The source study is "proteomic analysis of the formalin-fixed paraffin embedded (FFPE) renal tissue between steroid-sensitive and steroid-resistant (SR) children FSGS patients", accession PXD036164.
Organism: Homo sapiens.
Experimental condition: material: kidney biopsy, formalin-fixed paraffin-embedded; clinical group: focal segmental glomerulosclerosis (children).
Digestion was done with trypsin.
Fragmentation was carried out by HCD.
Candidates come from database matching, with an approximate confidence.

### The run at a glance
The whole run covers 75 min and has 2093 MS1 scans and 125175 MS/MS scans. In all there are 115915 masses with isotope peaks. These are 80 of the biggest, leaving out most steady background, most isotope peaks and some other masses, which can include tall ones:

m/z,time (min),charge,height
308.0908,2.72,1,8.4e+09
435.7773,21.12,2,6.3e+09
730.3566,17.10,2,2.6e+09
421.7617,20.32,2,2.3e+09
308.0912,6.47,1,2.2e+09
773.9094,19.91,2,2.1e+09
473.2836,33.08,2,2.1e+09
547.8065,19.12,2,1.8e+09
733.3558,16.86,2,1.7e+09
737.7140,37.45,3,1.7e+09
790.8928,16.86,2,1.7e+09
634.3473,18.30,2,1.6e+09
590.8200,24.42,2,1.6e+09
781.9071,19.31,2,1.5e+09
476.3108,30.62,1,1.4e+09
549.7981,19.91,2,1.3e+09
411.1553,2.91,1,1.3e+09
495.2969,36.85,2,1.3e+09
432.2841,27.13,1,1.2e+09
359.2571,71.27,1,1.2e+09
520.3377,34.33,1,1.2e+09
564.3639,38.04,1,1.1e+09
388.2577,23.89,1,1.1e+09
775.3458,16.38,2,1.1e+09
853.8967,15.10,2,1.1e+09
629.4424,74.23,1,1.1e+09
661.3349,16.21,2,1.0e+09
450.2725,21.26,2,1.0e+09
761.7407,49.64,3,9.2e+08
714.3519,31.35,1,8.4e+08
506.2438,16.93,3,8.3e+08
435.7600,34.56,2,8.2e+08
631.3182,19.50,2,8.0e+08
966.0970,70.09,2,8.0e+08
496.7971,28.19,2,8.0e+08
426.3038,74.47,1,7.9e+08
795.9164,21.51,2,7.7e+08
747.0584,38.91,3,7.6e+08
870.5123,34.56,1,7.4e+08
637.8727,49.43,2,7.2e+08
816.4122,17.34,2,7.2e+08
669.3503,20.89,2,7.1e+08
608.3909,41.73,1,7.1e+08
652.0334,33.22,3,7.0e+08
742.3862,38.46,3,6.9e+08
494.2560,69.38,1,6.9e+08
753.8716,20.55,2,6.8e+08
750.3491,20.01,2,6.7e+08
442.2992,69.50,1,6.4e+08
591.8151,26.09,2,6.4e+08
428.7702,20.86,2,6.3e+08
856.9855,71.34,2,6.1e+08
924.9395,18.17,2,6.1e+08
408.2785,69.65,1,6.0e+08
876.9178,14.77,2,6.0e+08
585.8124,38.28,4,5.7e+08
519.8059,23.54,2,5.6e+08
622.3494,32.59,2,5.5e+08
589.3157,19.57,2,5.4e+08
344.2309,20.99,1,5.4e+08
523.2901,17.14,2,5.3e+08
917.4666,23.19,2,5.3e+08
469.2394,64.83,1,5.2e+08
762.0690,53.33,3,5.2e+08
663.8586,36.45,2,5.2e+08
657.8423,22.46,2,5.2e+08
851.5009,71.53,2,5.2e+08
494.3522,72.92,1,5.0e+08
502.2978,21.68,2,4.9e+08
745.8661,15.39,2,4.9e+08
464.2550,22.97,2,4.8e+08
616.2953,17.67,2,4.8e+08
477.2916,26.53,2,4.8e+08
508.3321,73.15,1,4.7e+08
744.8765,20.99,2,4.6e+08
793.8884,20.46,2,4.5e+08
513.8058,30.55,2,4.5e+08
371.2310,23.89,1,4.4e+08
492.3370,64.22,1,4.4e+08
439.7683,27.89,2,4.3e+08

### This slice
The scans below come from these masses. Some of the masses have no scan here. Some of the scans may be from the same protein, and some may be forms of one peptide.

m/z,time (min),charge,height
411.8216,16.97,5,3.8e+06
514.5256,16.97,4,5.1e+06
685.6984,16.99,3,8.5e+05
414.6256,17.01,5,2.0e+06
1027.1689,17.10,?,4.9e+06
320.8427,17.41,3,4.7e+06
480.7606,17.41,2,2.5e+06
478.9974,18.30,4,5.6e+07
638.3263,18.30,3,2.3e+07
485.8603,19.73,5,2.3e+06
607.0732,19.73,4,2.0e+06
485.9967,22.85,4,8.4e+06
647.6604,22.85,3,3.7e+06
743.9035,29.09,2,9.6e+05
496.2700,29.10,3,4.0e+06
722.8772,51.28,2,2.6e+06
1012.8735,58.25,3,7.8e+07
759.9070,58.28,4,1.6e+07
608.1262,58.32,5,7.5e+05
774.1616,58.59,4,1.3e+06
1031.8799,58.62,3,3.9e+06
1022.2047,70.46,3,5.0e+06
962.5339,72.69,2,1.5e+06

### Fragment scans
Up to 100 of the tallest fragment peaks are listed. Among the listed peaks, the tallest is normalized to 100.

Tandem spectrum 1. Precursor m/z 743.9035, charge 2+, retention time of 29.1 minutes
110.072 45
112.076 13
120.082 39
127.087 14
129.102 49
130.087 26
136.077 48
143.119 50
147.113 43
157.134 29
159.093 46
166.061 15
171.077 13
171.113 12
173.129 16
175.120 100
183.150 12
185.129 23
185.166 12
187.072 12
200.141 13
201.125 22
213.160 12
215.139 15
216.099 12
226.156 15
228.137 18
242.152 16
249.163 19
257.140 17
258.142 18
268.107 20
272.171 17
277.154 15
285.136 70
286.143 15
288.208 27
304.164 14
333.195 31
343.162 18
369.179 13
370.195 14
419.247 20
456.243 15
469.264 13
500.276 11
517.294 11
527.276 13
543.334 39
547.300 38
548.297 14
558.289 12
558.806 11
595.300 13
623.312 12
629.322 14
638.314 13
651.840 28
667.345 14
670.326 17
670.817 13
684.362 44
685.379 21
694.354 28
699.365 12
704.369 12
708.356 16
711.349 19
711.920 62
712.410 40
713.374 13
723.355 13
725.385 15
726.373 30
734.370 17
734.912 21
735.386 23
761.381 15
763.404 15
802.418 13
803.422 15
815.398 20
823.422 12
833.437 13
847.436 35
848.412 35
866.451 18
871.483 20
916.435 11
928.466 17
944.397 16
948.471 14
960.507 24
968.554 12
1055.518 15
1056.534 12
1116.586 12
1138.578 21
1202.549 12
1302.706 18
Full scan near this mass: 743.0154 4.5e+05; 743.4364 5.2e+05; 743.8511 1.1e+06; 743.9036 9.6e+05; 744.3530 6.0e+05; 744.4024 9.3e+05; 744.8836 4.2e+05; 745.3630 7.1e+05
Fragment matches:
110.072 imm(H)
120.082 imm(F)
136.077 imm(Y)
157.134 a2
175.120 y1
185.129 b2
242.152 b3
343.162 internal-GEK(+27.99)
419.247 y3
527.276 b5
547.300 y5
558.806 y9(2+)
623.312 y10(2+)
651.840 y11(2+)
667.345 y6-NH3
684.362 y6
699.365 y12-H2O(2+)
735.386 precursor-NH3(2+)
803.422 b7
847.436 y7
960.507 y8
1116.586 y9
Top hit: ALGEK(+27.99)LYHGAPFR
Chance of being right: 0.90

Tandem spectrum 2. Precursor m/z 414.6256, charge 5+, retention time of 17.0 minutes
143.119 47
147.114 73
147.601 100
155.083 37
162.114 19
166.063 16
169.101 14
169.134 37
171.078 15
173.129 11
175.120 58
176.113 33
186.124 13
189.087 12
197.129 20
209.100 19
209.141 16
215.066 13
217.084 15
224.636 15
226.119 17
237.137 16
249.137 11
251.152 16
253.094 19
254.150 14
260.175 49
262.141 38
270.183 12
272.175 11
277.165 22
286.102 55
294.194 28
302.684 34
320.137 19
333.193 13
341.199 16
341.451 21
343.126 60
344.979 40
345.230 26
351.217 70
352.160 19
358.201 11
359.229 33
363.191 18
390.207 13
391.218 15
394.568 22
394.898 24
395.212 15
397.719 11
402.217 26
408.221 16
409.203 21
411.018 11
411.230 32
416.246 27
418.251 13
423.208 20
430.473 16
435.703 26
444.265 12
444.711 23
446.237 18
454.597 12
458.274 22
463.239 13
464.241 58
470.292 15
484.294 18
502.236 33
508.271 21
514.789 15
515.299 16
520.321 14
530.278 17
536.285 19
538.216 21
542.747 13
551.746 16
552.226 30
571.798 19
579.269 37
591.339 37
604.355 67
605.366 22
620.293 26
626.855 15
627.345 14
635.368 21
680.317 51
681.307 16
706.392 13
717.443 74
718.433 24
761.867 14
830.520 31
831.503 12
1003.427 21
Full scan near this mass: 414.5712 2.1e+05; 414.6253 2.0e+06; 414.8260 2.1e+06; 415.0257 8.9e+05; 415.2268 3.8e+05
Fragment matches:
147.114 y1
147.601 b2(2+)
155.083 internal-GP
169.134 internal-PV-CO
176.113 b3(2+)
189.087 internal-TD-CO
197.129 internal-PV
209.141 internal-HV-CO
217.084 internal-TD
224.636 b4(2+)
237.137 internal-HV
251.152 internal-LH
254.150 internal-GPV
262.141 y2
270.183 internal-VGL
277.165 b2-NH3
294.194 b2
302.684 b6(2+)
351.217 b3
359.229 b7(2+)
363.191 y3
394.568 b11(3+)
394.898 b11(3+) isotope
411.018 precursor-H2O(5+)
418.251 b12(3+)
435.703 y8-H2O(2+)
444.711 y8(2+)
446.237 y4-H2O
464.241 y4
484.294 b9(2+)
542.747 y10-H2O(2+)
551.746 y10(2+)
579.269 y5
591.339 b11(2+)
604.355 b6
620.293 y11(2+)
626.855 b12(2+)
680.317 y6
717.443 b7
761.867 y14(2+)
830.520 b8
1003.427 y9
Top hit: K(+28.03)HGPVGLLHVDAHTDTTDK
Chance of being right: 0.85

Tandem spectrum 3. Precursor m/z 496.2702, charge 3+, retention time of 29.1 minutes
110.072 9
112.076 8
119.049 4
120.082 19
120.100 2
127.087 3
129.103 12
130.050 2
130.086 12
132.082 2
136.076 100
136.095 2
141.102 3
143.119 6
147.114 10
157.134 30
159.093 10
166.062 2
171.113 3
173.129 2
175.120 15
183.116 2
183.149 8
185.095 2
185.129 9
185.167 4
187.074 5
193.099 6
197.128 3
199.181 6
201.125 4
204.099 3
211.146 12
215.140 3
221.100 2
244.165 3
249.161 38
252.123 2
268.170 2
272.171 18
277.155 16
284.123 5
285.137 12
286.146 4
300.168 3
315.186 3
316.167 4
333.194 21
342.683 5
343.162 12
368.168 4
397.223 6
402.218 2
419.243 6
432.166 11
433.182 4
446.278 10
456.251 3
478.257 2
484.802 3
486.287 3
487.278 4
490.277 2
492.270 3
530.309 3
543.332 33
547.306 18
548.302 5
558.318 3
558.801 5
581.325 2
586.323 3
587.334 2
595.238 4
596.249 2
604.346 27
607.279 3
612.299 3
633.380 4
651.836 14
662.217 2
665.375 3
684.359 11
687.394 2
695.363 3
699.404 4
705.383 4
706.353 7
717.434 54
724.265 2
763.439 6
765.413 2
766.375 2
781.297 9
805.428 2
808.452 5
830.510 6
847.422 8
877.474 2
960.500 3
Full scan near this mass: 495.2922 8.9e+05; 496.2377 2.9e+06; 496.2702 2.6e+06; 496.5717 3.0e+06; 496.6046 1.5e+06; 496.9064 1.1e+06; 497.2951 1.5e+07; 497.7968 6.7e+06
Same neutral mass as scan 1, at another charge and at about the same time. Recurring here: that scan's y1, y3, y5, y6, y7, y8, y9(2+) and y11(2+).
Fragment matches:
110.072 imm(H)
120.082 imm(F)
136.076 imm(Y)
157.134 a2
175.120 y1
185.129 b2
316.167 internal-APF
342.683 y6(2+)
343.162 internal-GEK(+27.99)
402.218 b7(2+)
419.243 y3
490.277 y4
547.306 y5
558.801 y9(2+)
651.836 y11(2+)
684.359 y6
847.422 y7
960.500 y8
Top hit: ALGEK(+27.99)LYHGAPFR
Chance of being right: 0.90

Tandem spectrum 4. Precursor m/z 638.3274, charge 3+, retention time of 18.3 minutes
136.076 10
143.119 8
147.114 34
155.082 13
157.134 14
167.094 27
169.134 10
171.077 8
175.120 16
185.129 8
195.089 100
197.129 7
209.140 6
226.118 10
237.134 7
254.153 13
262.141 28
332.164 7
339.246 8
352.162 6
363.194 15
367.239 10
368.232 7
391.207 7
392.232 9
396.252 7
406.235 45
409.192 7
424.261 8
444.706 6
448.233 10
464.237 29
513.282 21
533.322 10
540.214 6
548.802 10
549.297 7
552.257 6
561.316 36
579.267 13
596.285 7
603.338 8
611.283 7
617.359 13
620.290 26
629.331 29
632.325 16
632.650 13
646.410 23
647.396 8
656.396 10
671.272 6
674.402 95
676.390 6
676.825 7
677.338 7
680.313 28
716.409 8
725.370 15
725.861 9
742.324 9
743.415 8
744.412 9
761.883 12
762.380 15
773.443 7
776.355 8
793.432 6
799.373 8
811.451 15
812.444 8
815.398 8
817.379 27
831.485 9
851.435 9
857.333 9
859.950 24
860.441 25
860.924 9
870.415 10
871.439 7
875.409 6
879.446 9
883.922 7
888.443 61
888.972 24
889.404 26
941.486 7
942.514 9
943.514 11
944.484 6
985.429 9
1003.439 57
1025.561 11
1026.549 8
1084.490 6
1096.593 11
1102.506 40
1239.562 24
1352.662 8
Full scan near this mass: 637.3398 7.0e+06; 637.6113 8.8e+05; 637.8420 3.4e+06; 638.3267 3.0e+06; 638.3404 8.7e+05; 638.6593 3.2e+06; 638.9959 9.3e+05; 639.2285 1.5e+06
Compared with scan 2, this peptide measures about 156.13 Da lighter. Shared peaks include scan 2's y3, y4, y5, y6, y8(2+), y9, y11(2+) and y14(2+). Moved by the same mass, divided by the ion's charge: scan 2's b3 to 195.089 (b2 here), b6 to 448.233 (b5 here), b7 to 561.316 (b6 here), b8 to 674.402 (b7 here), b9(2+) to 406.235 (b8(2+) here).
Fragment matches:
147.114 y1
155.082 internal-GP
167.094 a2
169.134 internal-PV-CO
195.089 b2
197.129 internal-PV
209.140 internal-HV-CO
237.134 internal-HV
254.153 internal-GPV
262.141 y2
352.162 internal-HVD
363.194 y3
391.207 b4
406.235 b8(2+)
409.192 y7(2+)
444.706 y8(2+)
448.233 b5
464.237 y4
513.282 b10(2+)
533.322 a6
548.802 b11(2+)
561.316 b6
579.267 y5
611.283 y11-H2O(2+)
620.290 y11(2+)
632.325 precursor-H2O(3+)
632.650 precursor-NH3(3+)
646.410 a7
656.396 b7-H2O
674.402 b7
676.825 y12(2+)
680.313 y6
725.370 b14(2+)
761.883 y14(2+)
762.380 y14(2+) isotope
799.373 y7-H2O
811.451 b8
817.379 y7
851.435 y16-NH3(2+)
859.950 y16(2+)
879.446 y17-H2O(2+)
883.922 b17(2+)
888.443 y17(2+)
985.429 y9-H2O
1003.439 y9
1025.561 b10
1084.490 y10-H2O
1096.593 b11
1102.506 y10
1239.562 y11
1352.662 y12
Top hit: HGPVGLLHVDAHTDTTDK
Chance of being right: 0.99

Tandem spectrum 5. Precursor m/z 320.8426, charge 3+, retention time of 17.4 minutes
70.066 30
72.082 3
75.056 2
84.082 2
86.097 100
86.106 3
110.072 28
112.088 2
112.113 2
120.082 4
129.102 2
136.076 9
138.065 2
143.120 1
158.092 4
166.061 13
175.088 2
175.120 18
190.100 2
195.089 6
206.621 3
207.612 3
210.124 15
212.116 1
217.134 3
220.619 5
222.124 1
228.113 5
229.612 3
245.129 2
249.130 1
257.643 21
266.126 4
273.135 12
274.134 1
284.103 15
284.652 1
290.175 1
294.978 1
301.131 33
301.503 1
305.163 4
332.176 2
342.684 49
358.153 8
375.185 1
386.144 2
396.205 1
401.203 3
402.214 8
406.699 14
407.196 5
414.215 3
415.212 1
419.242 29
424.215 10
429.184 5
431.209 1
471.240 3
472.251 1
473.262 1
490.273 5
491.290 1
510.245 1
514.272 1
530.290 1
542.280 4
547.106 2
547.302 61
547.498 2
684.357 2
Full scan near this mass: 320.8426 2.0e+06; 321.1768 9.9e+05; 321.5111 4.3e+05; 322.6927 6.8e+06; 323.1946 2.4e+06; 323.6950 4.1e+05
Against scan 3, this peptide measures about 526.28 Da lighter. Recurring here: that scan's y1, y3, y5, y6 and y6(2+).
Fragment matches:
70.066 imm(P)
86.097 imm(L/I)
110.072 imm(H)
112.088 imm(R-NH3)
120.082 imm(F)
136.076 imm(Y)
158.092 y1-NH3
175.120 y1
195.089 internal-HG
207.612 b3(2+)
210.124 y3(2+)
217.134 internal-PF-CO
245.129 internal-PF
266.126 internal-HGA
273.135 internal-YH-CO
301.131 internal-YH
305.163 y2-NH3
342.684 y6(2+)
358.153 internal-YHG
396.205 b3-H2O
402.214 y3-NH3
414.215 b3
419.242 y3
424.215 y7(2+)
471.240 b4
542.280 b5
547.302 y5
684.357 y6
Top hit: LYHGAPFR
Chance of being right: 0.99

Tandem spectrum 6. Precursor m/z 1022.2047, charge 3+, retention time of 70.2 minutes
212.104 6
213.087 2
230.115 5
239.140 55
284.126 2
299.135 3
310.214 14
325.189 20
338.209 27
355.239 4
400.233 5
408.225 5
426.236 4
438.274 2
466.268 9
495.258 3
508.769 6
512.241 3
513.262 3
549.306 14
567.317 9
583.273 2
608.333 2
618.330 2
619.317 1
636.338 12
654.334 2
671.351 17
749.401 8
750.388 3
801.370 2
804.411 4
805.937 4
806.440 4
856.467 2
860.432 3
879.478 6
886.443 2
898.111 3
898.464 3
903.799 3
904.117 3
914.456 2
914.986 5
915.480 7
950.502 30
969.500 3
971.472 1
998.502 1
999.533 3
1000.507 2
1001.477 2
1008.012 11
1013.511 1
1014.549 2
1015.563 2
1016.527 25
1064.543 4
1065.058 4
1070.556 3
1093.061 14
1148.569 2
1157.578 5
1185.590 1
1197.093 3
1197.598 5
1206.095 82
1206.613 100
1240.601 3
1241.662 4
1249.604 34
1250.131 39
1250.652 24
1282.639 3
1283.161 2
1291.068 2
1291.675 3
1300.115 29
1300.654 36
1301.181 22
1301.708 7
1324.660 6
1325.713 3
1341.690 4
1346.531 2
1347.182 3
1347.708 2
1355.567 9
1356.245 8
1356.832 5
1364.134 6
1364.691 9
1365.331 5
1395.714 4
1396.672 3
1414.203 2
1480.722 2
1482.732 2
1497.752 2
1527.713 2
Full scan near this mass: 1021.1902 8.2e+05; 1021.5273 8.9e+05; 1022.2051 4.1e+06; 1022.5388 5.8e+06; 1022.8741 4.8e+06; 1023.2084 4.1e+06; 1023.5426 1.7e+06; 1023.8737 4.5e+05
Fragment matches:
239.140 b2
284.126 internal-PEG
310.214 a3
325.189 internal-PVQ
338.209 b3
400.233 y4
426.236 internal-PVQT
438.274 a4
466.268 b4
508.769 y10(2+)
512.241 internal-PEGLD
549.306 b5-H2O
567.317 b5
583.273 internal-PEGLDA
636.338 b6-H2O
654.334 b6
671.351 y13(2+)
749.401 y15(2+)
805.937 y16(2+)
806.440 y16(2+) isotope
879.478 y17(2+)
898.464 y9-NH3
914.986 y18(2+)
915.480 y9
950.502 y19(2+)
998.502 y10-H2O
1008.012 y20(2+)
1016.527 y10
1064.543 y21(2+)
1093.061 y22(2+)
1148.569 b11-NH3
1157.578 y23(2+)
1197.093 y24-H2O(2+)
1197.598 y24-NH3(2+)
1324.660 y13-NH3
1341.690 y13
1480.722 y15-NH3
1497.752 y15
Top hit: (+27.99)-LPVQTSPEGLDAAFIGVPLDTGTSNRPGAR
Chance of being right: 0.85

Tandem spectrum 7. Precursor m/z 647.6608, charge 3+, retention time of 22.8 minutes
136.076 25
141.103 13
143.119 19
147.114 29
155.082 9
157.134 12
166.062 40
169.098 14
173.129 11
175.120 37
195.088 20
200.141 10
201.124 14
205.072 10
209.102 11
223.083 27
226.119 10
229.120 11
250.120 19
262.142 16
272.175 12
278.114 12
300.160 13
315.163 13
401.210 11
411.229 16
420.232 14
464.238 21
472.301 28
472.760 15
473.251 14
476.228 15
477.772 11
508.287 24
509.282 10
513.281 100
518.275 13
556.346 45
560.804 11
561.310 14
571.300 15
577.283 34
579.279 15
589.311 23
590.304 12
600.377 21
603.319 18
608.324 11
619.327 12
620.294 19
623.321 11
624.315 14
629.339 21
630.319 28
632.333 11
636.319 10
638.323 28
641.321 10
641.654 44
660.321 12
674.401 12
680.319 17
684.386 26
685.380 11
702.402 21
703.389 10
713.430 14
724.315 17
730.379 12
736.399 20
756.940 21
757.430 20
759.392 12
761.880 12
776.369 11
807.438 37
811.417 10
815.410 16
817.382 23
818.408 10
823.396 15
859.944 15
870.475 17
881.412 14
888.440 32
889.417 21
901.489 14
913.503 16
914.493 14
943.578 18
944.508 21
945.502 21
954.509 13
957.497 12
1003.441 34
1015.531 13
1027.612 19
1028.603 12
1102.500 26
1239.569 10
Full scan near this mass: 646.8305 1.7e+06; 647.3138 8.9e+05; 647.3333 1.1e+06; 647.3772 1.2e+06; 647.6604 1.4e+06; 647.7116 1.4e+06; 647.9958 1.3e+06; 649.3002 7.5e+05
Compared with scan 4, this peptide measures about 28.00 Da heavier. Recurring here: that scan's y6, y7, y9, y10, y11, y11(2+), y14(2+) and y16(2+). Moved by the same mass, divided by the ion's charge: scan 4's b2 to 223.083, b5 to 476.228, b6 to 589.311, b7 to 702.402, b8(2+) to 420.232.
Fragment matches:
147.114 y1
166.062 b1
195.088 a2
205.072 b2-H2O
223.083 b2
262.142 y2
411.229 b8-H2O(2+)
420.232 b8(2+)
464.238 y4
476.228 b5
518.275 b10-H2O(2+)
571.300 b6-H2O
589.311 b6
620.294 y11(2+)
641.654 precursor-H2O(3+)
674.401 a7
680.319 y6
684.386 b7-H2O
702.402 b7
761.880 y14(2+)
811.417 y15(2+)
817.382 y7
859.944 y16(2+)
1003.441 y9
1102.500 y10
1239.569 y11
Top hit: (+27.99)-HGPVGLLHVDAHTDTTDK
Chance of being right: 0.85

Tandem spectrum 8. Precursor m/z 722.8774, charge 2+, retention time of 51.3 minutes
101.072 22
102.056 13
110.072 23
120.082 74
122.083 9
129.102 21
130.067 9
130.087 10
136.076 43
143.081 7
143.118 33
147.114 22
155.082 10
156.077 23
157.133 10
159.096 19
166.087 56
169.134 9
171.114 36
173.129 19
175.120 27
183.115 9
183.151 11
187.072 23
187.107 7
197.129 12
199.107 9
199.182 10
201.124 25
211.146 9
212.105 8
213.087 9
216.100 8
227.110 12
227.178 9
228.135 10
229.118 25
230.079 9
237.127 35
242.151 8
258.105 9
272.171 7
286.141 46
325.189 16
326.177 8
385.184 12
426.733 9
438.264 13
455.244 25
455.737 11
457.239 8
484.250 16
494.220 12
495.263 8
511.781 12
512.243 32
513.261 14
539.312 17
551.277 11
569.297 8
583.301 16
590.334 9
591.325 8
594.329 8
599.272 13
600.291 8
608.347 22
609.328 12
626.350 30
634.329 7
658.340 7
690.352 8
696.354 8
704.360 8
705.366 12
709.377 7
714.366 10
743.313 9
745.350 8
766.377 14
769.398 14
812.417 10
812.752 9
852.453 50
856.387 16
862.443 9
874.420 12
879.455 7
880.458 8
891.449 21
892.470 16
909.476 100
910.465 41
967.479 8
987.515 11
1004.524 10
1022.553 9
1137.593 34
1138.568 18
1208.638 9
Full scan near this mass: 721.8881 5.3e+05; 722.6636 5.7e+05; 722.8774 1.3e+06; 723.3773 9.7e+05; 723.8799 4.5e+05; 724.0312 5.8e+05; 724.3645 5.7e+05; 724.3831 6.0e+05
Fragment matches:
101.072 imm(Q)
102.056 imm(E)
120.082 imm(F)
166.087 y1
183.151 a2
211.146 b2
237.127 y2
286.141 internal-TSP
325.189 internal-PVQ
438.264 b4
512.243 internal-PEGLD
539.312 b5
608.347 b6-H2O
609.328 b6-NH3
626.350 b6
714.366 precursor-NH3(2+)
852.453 b8
891.449 b9-H2O
909.476 b9
1004.524 b10-H2O
1022.553 b10
1137.593 b11
1208.638 b12
Top hit: LPVQTSPEGLDAAF
Chance of being right: 0.98

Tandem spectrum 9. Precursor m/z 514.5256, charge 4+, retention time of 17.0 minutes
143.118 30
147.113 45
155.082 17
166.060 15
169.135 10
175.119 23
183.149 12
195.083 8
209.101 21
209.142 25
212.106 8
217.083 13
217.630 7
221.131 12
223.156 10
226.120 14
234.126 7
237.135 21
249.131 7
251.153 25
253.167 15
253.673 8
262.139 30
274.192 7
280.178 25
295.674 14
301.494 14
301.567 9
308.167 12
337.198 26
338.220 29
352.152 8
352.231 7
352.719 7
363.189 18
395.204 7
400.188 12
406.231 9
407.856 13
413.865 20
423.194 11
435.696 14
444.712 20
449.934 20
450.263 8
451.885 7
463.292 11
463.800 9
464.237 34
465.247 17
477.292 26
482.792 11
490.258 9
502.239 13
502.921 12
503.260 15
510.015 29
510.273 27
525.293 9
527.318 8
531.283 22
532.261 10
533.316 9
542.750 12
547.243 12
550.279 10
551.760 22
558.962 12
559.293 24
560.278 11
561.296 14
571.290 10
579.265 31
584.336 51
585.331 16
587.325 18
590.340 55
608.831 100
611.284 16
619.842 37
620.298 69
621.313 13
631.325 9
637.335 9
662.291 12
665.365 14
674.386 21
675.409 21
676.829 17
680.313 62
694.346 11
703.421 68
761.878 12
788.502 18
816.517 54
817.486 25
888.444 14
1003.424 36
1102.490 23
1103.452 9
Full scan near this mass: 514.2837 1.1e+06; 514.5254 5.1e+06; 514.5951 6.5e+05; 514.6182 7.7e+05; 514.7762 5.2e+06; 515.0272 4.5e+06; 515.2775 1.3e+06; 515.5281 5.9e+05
Relative to scan 2, the neutral mass is about 14.02 Da lighter. The peaks in common include scan 2's y2, y3, y4, y5, y6, y8(2+), y9 and y14(2+). Moved by the same mass, divided by the ion's charge: that scan's b2 to 280.178, b3 to 337.198, b4(2+) to 217.630, b6 to 590.340, b6(2+) to 295.674.
Fragment matches:
147.113 y1
155.082 internal-GP
209.142 internal-HV-CO
217.083 internal-TD
217.630 b4(2+)
223.156 internal-LH-CO
237.135 internal-HV
251.153 internal-LH
262.139 y2
280.178 b2
295.674 b6(2+)
337.198 b3
363.189 y3
400.188 y7-H2O(2+)
413.865 y11(3+)
435.696 y8-H2O(2+)
444.712 y8(2+)
464.237 y4
465.247 internal-LHVD
477.292 b9(2+)
510.015 precursor-H2O(4+)
510.273 precursor-NH3(4+)
531.283 b15(3+)
533.316 b5
542.750 y10-H2O(2+)
551.760 y10(2+)
579.265 y5
584.336 b11(2+)
590.340 b6
611.284 y11-H2O(2+)
619.842 b12(2+)
662.291 y6-H2O
676.829 y12(2+)
680.313 y6
703.421 b7
761.878 y14(2+)
816.517 b8
888.444 y17(2+)
1003.424 y9
1102.490 y10
Top hit: K(+14.02)HGPVGLLHVDAHTDTTDK
Chance of being right: 0.90

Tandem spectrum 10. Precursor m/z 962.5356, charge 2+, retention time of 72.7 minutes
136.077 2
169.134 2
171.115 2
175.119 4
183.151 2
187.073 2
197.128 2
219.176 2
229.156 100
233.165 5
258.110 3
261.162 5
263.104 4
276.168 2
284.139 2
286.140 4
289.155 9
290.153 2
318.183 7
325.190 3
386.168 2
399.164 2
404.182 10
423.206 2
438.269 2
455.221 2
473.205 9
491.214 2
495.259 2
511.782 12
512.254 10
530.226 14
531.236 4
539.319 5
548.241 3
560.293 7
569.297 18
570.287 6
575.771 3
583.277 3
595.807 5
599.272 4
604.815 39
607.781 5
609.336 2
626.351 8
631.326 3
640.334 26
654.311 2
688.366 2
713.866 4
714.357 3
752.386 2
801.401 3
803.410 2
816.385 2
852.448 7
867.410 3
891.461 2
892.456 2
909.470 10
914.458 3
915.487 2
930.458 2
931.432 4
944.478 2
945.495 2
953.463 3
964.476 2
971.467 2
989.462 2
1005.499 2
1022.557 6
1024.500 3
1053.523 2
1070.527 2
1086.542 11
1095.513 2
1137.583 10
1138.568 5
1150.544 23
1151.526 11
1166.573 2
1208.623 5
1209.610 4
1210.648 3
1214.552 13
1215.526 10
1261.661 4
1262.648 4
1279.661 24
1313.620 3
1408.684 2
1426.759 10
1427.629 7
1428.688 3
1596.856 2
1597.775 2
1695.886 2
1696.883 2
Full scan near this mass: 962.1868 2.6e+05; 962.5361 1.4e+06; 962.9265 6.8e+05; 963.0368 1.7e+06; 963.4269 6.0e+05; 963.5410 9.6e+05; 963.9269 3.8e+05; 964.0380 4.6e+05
Against scan 8, this peptide measures about 479.32 Da heavier. Recurring here: that scan's b4, b5, b6, b8, b9, b10, b11 and b12.
Fragment matches:
183.151 a2
229.156 y2
258.110 internal-DAA
286.140 internal-TSP
290.153 internal-AAF
318.183 internal-FIG
325.190 internal-PVQ
438.269 b4
539.319 b5
583.277 internal-PEGLDA
609.336 b6-NH3
626.351 b6
852.448 b8
891.461 b9-H2O
892.456 b9-NH3
909.470 b9
1022.557 b10
1137.583 b11
1208.623 b12
1261.661 b13-H2O
1262.648 b13-NH3
1279.661 b13
1596.856 b16
1695.886 b17
1696.883 y17-NH3
Top hit: LPVQTSPEGLDAAFIGVPL
Chance of being right: 0.99

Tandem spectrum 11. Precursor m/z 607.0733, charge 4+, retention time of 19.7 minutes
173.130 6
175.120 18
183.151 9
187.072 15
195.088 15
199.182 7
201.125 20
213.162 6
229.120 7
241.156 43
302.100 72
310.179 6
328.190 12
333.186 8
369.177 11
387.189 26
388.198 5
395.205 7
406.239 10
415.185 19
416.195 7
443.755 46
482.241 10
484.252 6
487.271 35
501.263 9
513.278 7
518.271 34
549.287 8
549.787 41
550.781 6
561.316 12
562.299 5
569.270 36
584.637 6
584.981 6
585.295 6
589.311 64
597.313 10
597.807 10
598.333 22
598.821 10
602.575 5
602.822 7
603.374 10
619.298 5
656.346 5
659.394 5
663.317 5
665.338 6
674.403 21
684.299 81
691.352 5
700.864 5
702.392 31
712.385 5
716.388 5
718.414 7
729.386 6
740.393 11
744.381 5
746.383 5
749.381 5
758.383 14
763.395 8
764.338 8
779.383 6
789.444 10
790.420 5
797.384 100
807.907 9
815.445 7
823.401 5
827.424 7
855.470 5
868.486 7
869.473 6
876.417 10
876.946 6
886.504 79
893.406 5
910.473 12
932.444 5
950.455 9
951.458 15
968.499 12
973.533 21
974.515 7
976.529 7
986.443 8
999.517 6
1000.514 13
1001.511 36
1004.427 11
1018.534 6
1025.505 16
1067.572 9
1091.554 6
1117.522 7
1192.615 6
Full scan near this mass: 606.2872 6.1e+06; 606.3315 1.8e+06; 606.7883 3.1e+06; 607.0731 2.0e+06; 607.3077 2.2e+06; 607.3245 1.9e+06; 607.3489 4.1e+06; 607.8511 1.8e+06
Fragment matches: nothing assigned
Top hit: no peptide assigned

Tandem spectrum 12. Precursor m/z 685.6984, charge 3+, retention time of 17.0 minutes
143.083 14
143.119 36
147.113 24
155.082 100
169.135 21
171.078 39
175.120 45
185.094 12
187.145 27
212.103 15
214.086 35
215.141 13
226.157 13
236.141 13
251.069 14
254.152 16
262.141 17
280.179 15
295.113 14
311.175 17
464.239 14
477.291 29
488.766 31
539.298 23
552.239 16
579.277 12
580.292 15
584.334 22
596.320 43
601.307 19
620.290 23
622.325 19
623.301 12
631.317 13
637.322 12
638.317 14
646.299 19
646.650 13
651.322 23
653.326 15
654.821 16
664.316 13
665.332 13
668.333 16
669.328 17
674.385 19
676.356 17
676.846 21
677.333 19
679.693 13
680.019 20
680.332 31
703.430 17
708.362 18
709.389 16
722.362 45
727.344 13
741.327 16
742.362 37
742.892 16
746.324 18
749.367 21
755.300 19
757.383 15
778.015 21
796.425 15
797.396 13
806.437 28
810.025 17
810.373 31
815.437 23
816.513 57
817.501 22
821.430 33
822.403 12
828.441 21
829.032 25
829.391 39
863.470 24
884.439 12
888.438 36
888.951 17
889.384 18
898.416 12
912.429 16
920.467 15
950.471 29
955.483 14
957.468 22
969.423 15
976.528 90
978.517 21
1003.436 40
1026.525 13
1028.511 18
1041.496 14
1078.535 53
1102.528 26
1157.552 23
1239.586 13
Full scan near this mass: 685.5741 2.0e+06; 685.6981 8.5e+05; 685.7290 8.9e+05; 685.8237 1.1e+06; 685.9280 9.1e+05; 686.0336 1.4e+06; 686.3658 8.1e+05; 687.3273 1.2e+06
The same neutral mass as scan 9, at another charge and at about the same time. Recurring here: that scan's b7, b8, b9(2+), b11(2+), y1, y2, y4 and y9.
Fragment matches:
147.113 y1
262.141 y2
280.179 b2
464.239 y4
477.291 b9(2+)
584.334 b11(2+)
620.290 y11(2+)
679.693 precursor-H2O(3+)
680.019 precursor-NH3(3+)
703.430 b7
796.425 b15(2+)
816.513 b8
888.951 b17-NH3(2+)
1003.436 y9
Top hit: K(+14.02)HGPVGLLHVDAHTDTTDK
Chance of being right: 0.90

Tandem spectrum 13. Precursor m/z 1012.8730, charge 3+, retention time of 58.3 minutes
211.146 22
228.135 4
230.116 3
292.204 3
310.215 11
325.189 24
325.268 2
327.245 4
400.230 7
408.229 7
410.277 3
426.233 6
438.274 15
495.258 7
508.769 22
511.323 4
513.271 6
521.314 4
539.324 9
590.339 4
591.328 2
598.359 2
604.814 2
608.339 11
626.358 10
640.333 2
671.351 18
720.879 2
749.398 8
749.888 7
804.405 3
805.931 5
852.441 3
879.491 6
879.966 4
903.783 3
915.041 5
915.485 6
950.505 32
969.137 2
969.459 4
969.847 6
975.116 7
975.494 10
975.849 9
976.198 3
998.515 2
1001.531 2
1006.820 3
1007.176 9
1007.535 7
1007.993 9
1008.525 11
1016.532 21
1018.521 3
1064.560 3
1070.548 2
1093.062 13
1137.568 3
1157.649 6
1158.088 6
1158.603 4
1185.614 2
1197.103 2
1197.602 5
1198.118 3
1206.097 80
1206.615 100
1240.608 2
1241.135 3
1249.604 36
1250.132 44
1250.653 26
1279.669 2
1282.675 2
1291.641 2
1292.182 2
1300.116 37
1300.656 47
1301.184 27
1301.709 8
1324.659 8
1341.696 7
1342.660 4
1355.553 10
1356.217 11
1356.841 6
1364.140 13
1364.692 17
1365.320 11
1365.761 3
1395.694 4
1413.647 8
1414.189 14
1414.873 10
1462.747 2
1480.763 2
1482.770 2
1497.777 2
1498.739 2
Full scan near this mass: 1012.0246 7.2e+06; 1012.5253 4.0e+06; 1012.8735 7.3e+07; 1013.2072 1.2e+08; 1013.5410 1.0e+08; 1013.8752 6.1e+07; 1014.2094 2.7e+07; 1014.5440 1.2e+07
Relative to scan 6, the neutral mass is about 28.00 Da lighter. Shared peaks include scan 6's y13, y13(2+), y15, y15(2+), y16(2+), y19(2+), y21(2+) and y22(2+). Shifted by that mass: scan 6's b2 to 211.146, b3 to 310.215, b4 to 438.274, b5 to 539.324.
Fragment matches:
211.146 b2
292.204 b3-H2O
310.215 b3
325.189 internal-PVQ
400.230 y4
410.277 a4
438.274 b4
508.769 y10(2+)
511.323 a5
513.271 internal-PVQTS
521.314 b5-H2O
539.324 b5
598.359 a6
608.339 b6-H2O
626.358 b6
671.351 y13(2+)
720.879 y14(2+)
749.398 y15(2+)
805.931 y16(2+)
852.441 b8
915.485 y9
950.505 y19(2+)
998.515 y10-H2O
1007.176 precursor-NH3(3+)
1016.532 y10
1064.560 y21(2+)
1093.062 y22(2+)
1137.568 b11
1197.103 y24-H2O(2+)
1197.602 y24-NH3(2+)
1206.097 y24(2+)
1240.608 y25-H2O(2+)
1241.135 y25-NH3(2+)
1279.669 b13
1291.641 y26-NH3(2+)
1324.659 y13-NH3
1341.696 y13
1480.763 y15-NH3
1497.777 y15
Top hit: LPVQTSPEGLDAAFIGVPLDTGTSNRPGAR
Chance of being right: 0.99

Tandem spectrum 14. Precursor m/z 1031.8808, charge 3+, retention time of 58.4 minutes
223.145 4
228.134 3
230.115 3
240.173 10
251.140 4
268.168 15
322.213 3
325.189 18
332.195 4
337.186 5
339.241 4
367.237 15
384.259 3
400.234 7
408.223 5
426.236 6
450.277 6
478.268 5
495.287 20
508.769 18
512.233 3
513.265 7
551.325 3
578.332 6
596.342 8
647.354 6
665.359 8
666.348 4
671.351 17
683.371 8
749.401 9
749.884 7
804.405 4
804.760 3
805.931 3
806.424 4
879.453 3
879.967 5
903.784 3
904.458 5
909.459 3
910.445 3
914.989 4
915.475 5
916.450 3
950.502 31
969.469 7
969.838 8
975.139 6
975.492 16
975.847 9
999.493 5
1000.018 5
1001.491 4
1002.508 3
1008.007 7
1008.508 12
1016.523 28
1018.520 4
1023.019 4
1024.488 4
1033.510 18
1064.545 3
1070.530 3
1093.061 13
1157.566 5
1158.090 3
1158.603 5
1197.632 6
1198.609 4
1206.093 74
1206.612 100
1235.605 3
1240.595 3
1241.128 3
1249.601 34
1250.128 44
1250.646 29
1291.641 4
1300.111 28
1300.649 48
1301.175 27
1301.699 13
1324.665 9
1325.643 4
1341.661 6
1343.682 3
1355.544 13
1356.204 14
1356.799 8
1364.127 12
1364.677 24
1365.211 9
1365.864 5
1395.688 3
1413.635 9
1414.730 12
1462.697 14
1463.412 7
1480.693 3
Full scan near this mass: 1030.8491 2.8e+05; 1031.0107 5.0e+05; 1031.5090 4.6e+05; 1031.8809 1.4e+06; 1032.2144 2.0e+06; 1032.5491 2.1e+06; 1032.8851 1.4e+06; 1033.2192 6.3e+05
Against scan 13, the neutral mass is about 57.02 Da heavier. Recurring here: that scan's y10, y10(2+), y13(2+), y15(2+), y16(2+), y19(2+), y21(2+) and y22(2+). Moved by the same mass: that scan's b2 to 268.168, b3 to 367.237, b4 to 495.287, b5 to 596.342, b6 to 683.371.
Fragment matches:
240.173 a2
268.168 b2
325.189 internal-PVQ
332.195 internal-AFI
339.241 a3
367.237 b3
400.234 y4
426.236 internal-PVQT
478.268 b4-NH3
495.287 b4
508.769 y10(2+)
512.233 internal-PEGLD
513.265 internal-PVQTS
578.332 b5-H2O
596.342 b5
665.359 b6-H2O
666.348 b6-NH3
671.351 y13(2+)
683.371 b6
749.401 y15(2+)
805.931 y16(2+)
879.453 y17(2+)
909.459 b8
914.989 y18(2+)
915.475 y9
950.502 y19(2+)
999.493 y10-NH3
1008.007 y20(2+)
1008.508 y20(2+) isotope
1016.523 y10
1064.545 y21(2+)
1093.061 y22(2+)
1241.128 y25-NH3(2+)
1291.641 y26-NH3(2+)
1324.665 y13-NH3
1341.661 y13
Top hit: (+57.02)-LPVQTSPEGLDAAFIGVPLDTGTSNRPGAR
Chance of being right: 0.70

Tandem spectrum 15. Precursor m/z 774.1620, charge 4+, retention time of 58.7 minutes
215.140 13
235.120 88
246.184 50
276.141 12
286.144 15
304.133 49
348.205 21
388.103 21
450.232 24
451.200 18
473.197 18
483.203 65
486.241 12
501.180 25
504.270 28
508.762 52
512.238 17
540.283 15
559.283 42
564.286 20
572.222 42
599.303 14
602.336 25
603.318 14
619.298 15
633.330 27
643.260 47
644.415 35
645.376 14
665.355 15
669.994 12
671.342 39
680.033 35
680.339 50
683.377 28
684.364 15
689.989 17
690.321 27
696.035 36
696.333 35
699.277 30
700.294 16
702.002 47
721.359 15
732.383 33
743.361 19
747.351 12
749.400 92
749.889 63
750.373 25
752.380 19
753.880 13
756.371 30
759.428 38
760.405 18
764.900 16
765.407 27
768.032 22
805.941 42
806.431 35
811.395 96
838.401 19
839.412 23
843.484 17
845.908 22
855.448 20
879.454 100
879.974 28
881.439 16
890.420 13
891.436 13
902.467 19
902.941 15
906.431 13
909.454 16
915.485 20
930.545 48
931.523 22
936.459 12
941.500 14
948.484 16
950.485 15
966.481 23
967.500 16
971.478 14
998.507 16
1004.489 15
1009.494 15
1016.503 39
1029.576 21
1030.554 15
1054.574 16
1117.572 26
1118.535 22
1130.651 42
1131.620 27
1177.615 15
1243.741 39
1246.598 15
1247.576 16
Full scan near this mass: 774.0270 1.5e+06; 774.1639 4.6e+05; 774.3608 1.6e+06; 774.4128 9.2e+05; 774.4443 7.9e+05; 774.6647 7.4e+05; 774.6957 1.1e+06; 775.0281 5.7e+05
Fragment matches: nothing assigned
Top hit: no peptide assigned

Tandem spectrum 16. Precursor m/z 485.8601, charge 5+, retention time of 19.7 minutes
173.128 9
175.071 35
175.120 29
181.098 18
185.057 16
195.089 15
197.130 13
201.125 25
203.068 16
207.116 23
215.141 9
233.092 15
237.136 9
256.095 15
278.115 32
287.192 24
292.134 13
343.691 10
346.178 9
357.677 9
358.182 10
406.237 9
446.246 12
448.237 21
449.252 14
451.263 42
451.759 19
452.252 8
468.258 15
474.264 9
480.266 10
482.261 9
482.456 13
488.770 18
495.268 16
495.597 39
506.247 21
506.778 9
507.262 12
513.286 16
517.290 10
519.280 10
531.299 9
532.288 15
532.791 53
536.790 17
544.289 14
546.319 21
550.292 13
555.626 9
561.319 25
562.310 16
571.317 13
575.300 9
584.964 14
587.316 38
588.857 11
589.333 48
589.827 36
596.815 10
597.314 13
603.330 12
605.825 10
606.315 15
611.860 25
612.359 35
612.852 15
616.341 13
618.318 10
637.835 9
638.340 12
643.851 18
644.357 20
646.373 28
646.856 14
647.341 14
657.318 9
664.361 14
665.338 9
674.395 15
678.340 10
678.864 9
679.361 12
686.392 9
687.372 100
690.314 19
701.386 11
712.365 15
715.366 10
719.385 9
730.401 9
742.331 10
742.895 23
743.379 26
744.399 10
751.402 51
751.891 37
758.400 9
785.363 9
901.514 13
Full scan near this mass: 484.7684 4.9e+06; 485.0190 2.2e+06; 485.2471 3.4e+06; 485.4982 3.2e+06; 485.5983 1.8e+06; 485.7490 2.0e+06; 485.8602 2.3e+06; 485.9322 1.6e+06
Fragment matches: nothing assigned
Top hit: no peptide assigned

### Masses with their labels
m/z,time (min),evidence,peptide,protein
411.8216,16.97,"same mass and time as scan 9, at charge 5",K(+14.02)HGPVGLLHVDAHTDTTDK,AGMAT
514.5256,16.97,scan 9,K(+14.02)HGPVGLLHVDAHTDTTDK,AGMAT
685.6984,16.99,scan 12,K(+14.02)HGPVGLLHVDAHTDTTDK,AGMAT
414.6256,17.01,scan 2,K(+28.03)HGPVGLLHVDAHTDTTDK,AGMAT
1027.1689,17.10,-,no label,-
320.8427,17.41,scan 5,LYHGAPFR,AGMAT
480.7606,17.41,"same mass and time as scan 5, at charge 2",LYHGAPFR,AGMAT
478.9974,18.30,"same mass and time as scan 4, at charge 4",HGPVGLLHVDAHTDTTDK,AGMAT
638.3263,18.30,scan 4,HGPVGLLHVDAHTDTTDK,AGMAT
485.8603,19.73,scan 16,no label,-
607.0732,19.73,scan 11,no label,-
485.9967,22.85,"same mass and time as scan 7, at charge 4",(+27.99)-HGPVGLLHVDAHTDTTDK,AGMAT
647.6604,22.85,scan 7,(+27.99)-HGPVGLLHVDAHTDTTDK,AGMAT
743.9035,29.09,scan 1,ALGEK(+27.99)LYHGAPFR,AGMAT
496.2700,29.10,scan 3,ALGEK(+27.99)LYHGAPFR,AGMAT
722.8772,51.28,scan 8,LPVQTSPEGLDAAF,AGMAT
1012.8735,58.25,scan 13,LPVQTSPEGLDAAFIGVPLDTGTSNRPGAR,AGMAT
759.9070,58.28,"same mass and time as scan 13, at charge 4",LPVQTSPEGLDAAFIGVPLDTGTSNRPGAR,AGMAT
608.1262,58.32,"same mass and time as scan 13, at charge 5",LPVQTSPEGLDAAFIGVPLDTGTSNRPGAR,AGMAT
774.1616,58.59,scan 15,no label,-
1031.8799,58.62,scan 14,(+57.02)-LPVQTSPEGLDAAFIGVPLDTGTSNRPGAR (uncertain),"AGMAT, if the peptide is right"
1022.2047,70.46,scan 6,(+27.99)-LPVQTSPEGLDAAFIGVPLDTGTSNRPGAR,AGMAT
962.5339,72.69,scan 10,LPVQTSPEGLDAAFIGVPL,AGMAT

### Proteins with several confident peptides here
- Scans 1, 2, 3, 4, 5, 6, 7, 8, 9, 10, 12 and 13: 7 peptides of Guanidino acid hydrolase, mitochondrial (AGMAT, Q9BSE5). These scans cover residues 62-91 and 175-206 of its 352 residues. Scan 14 may belong here too.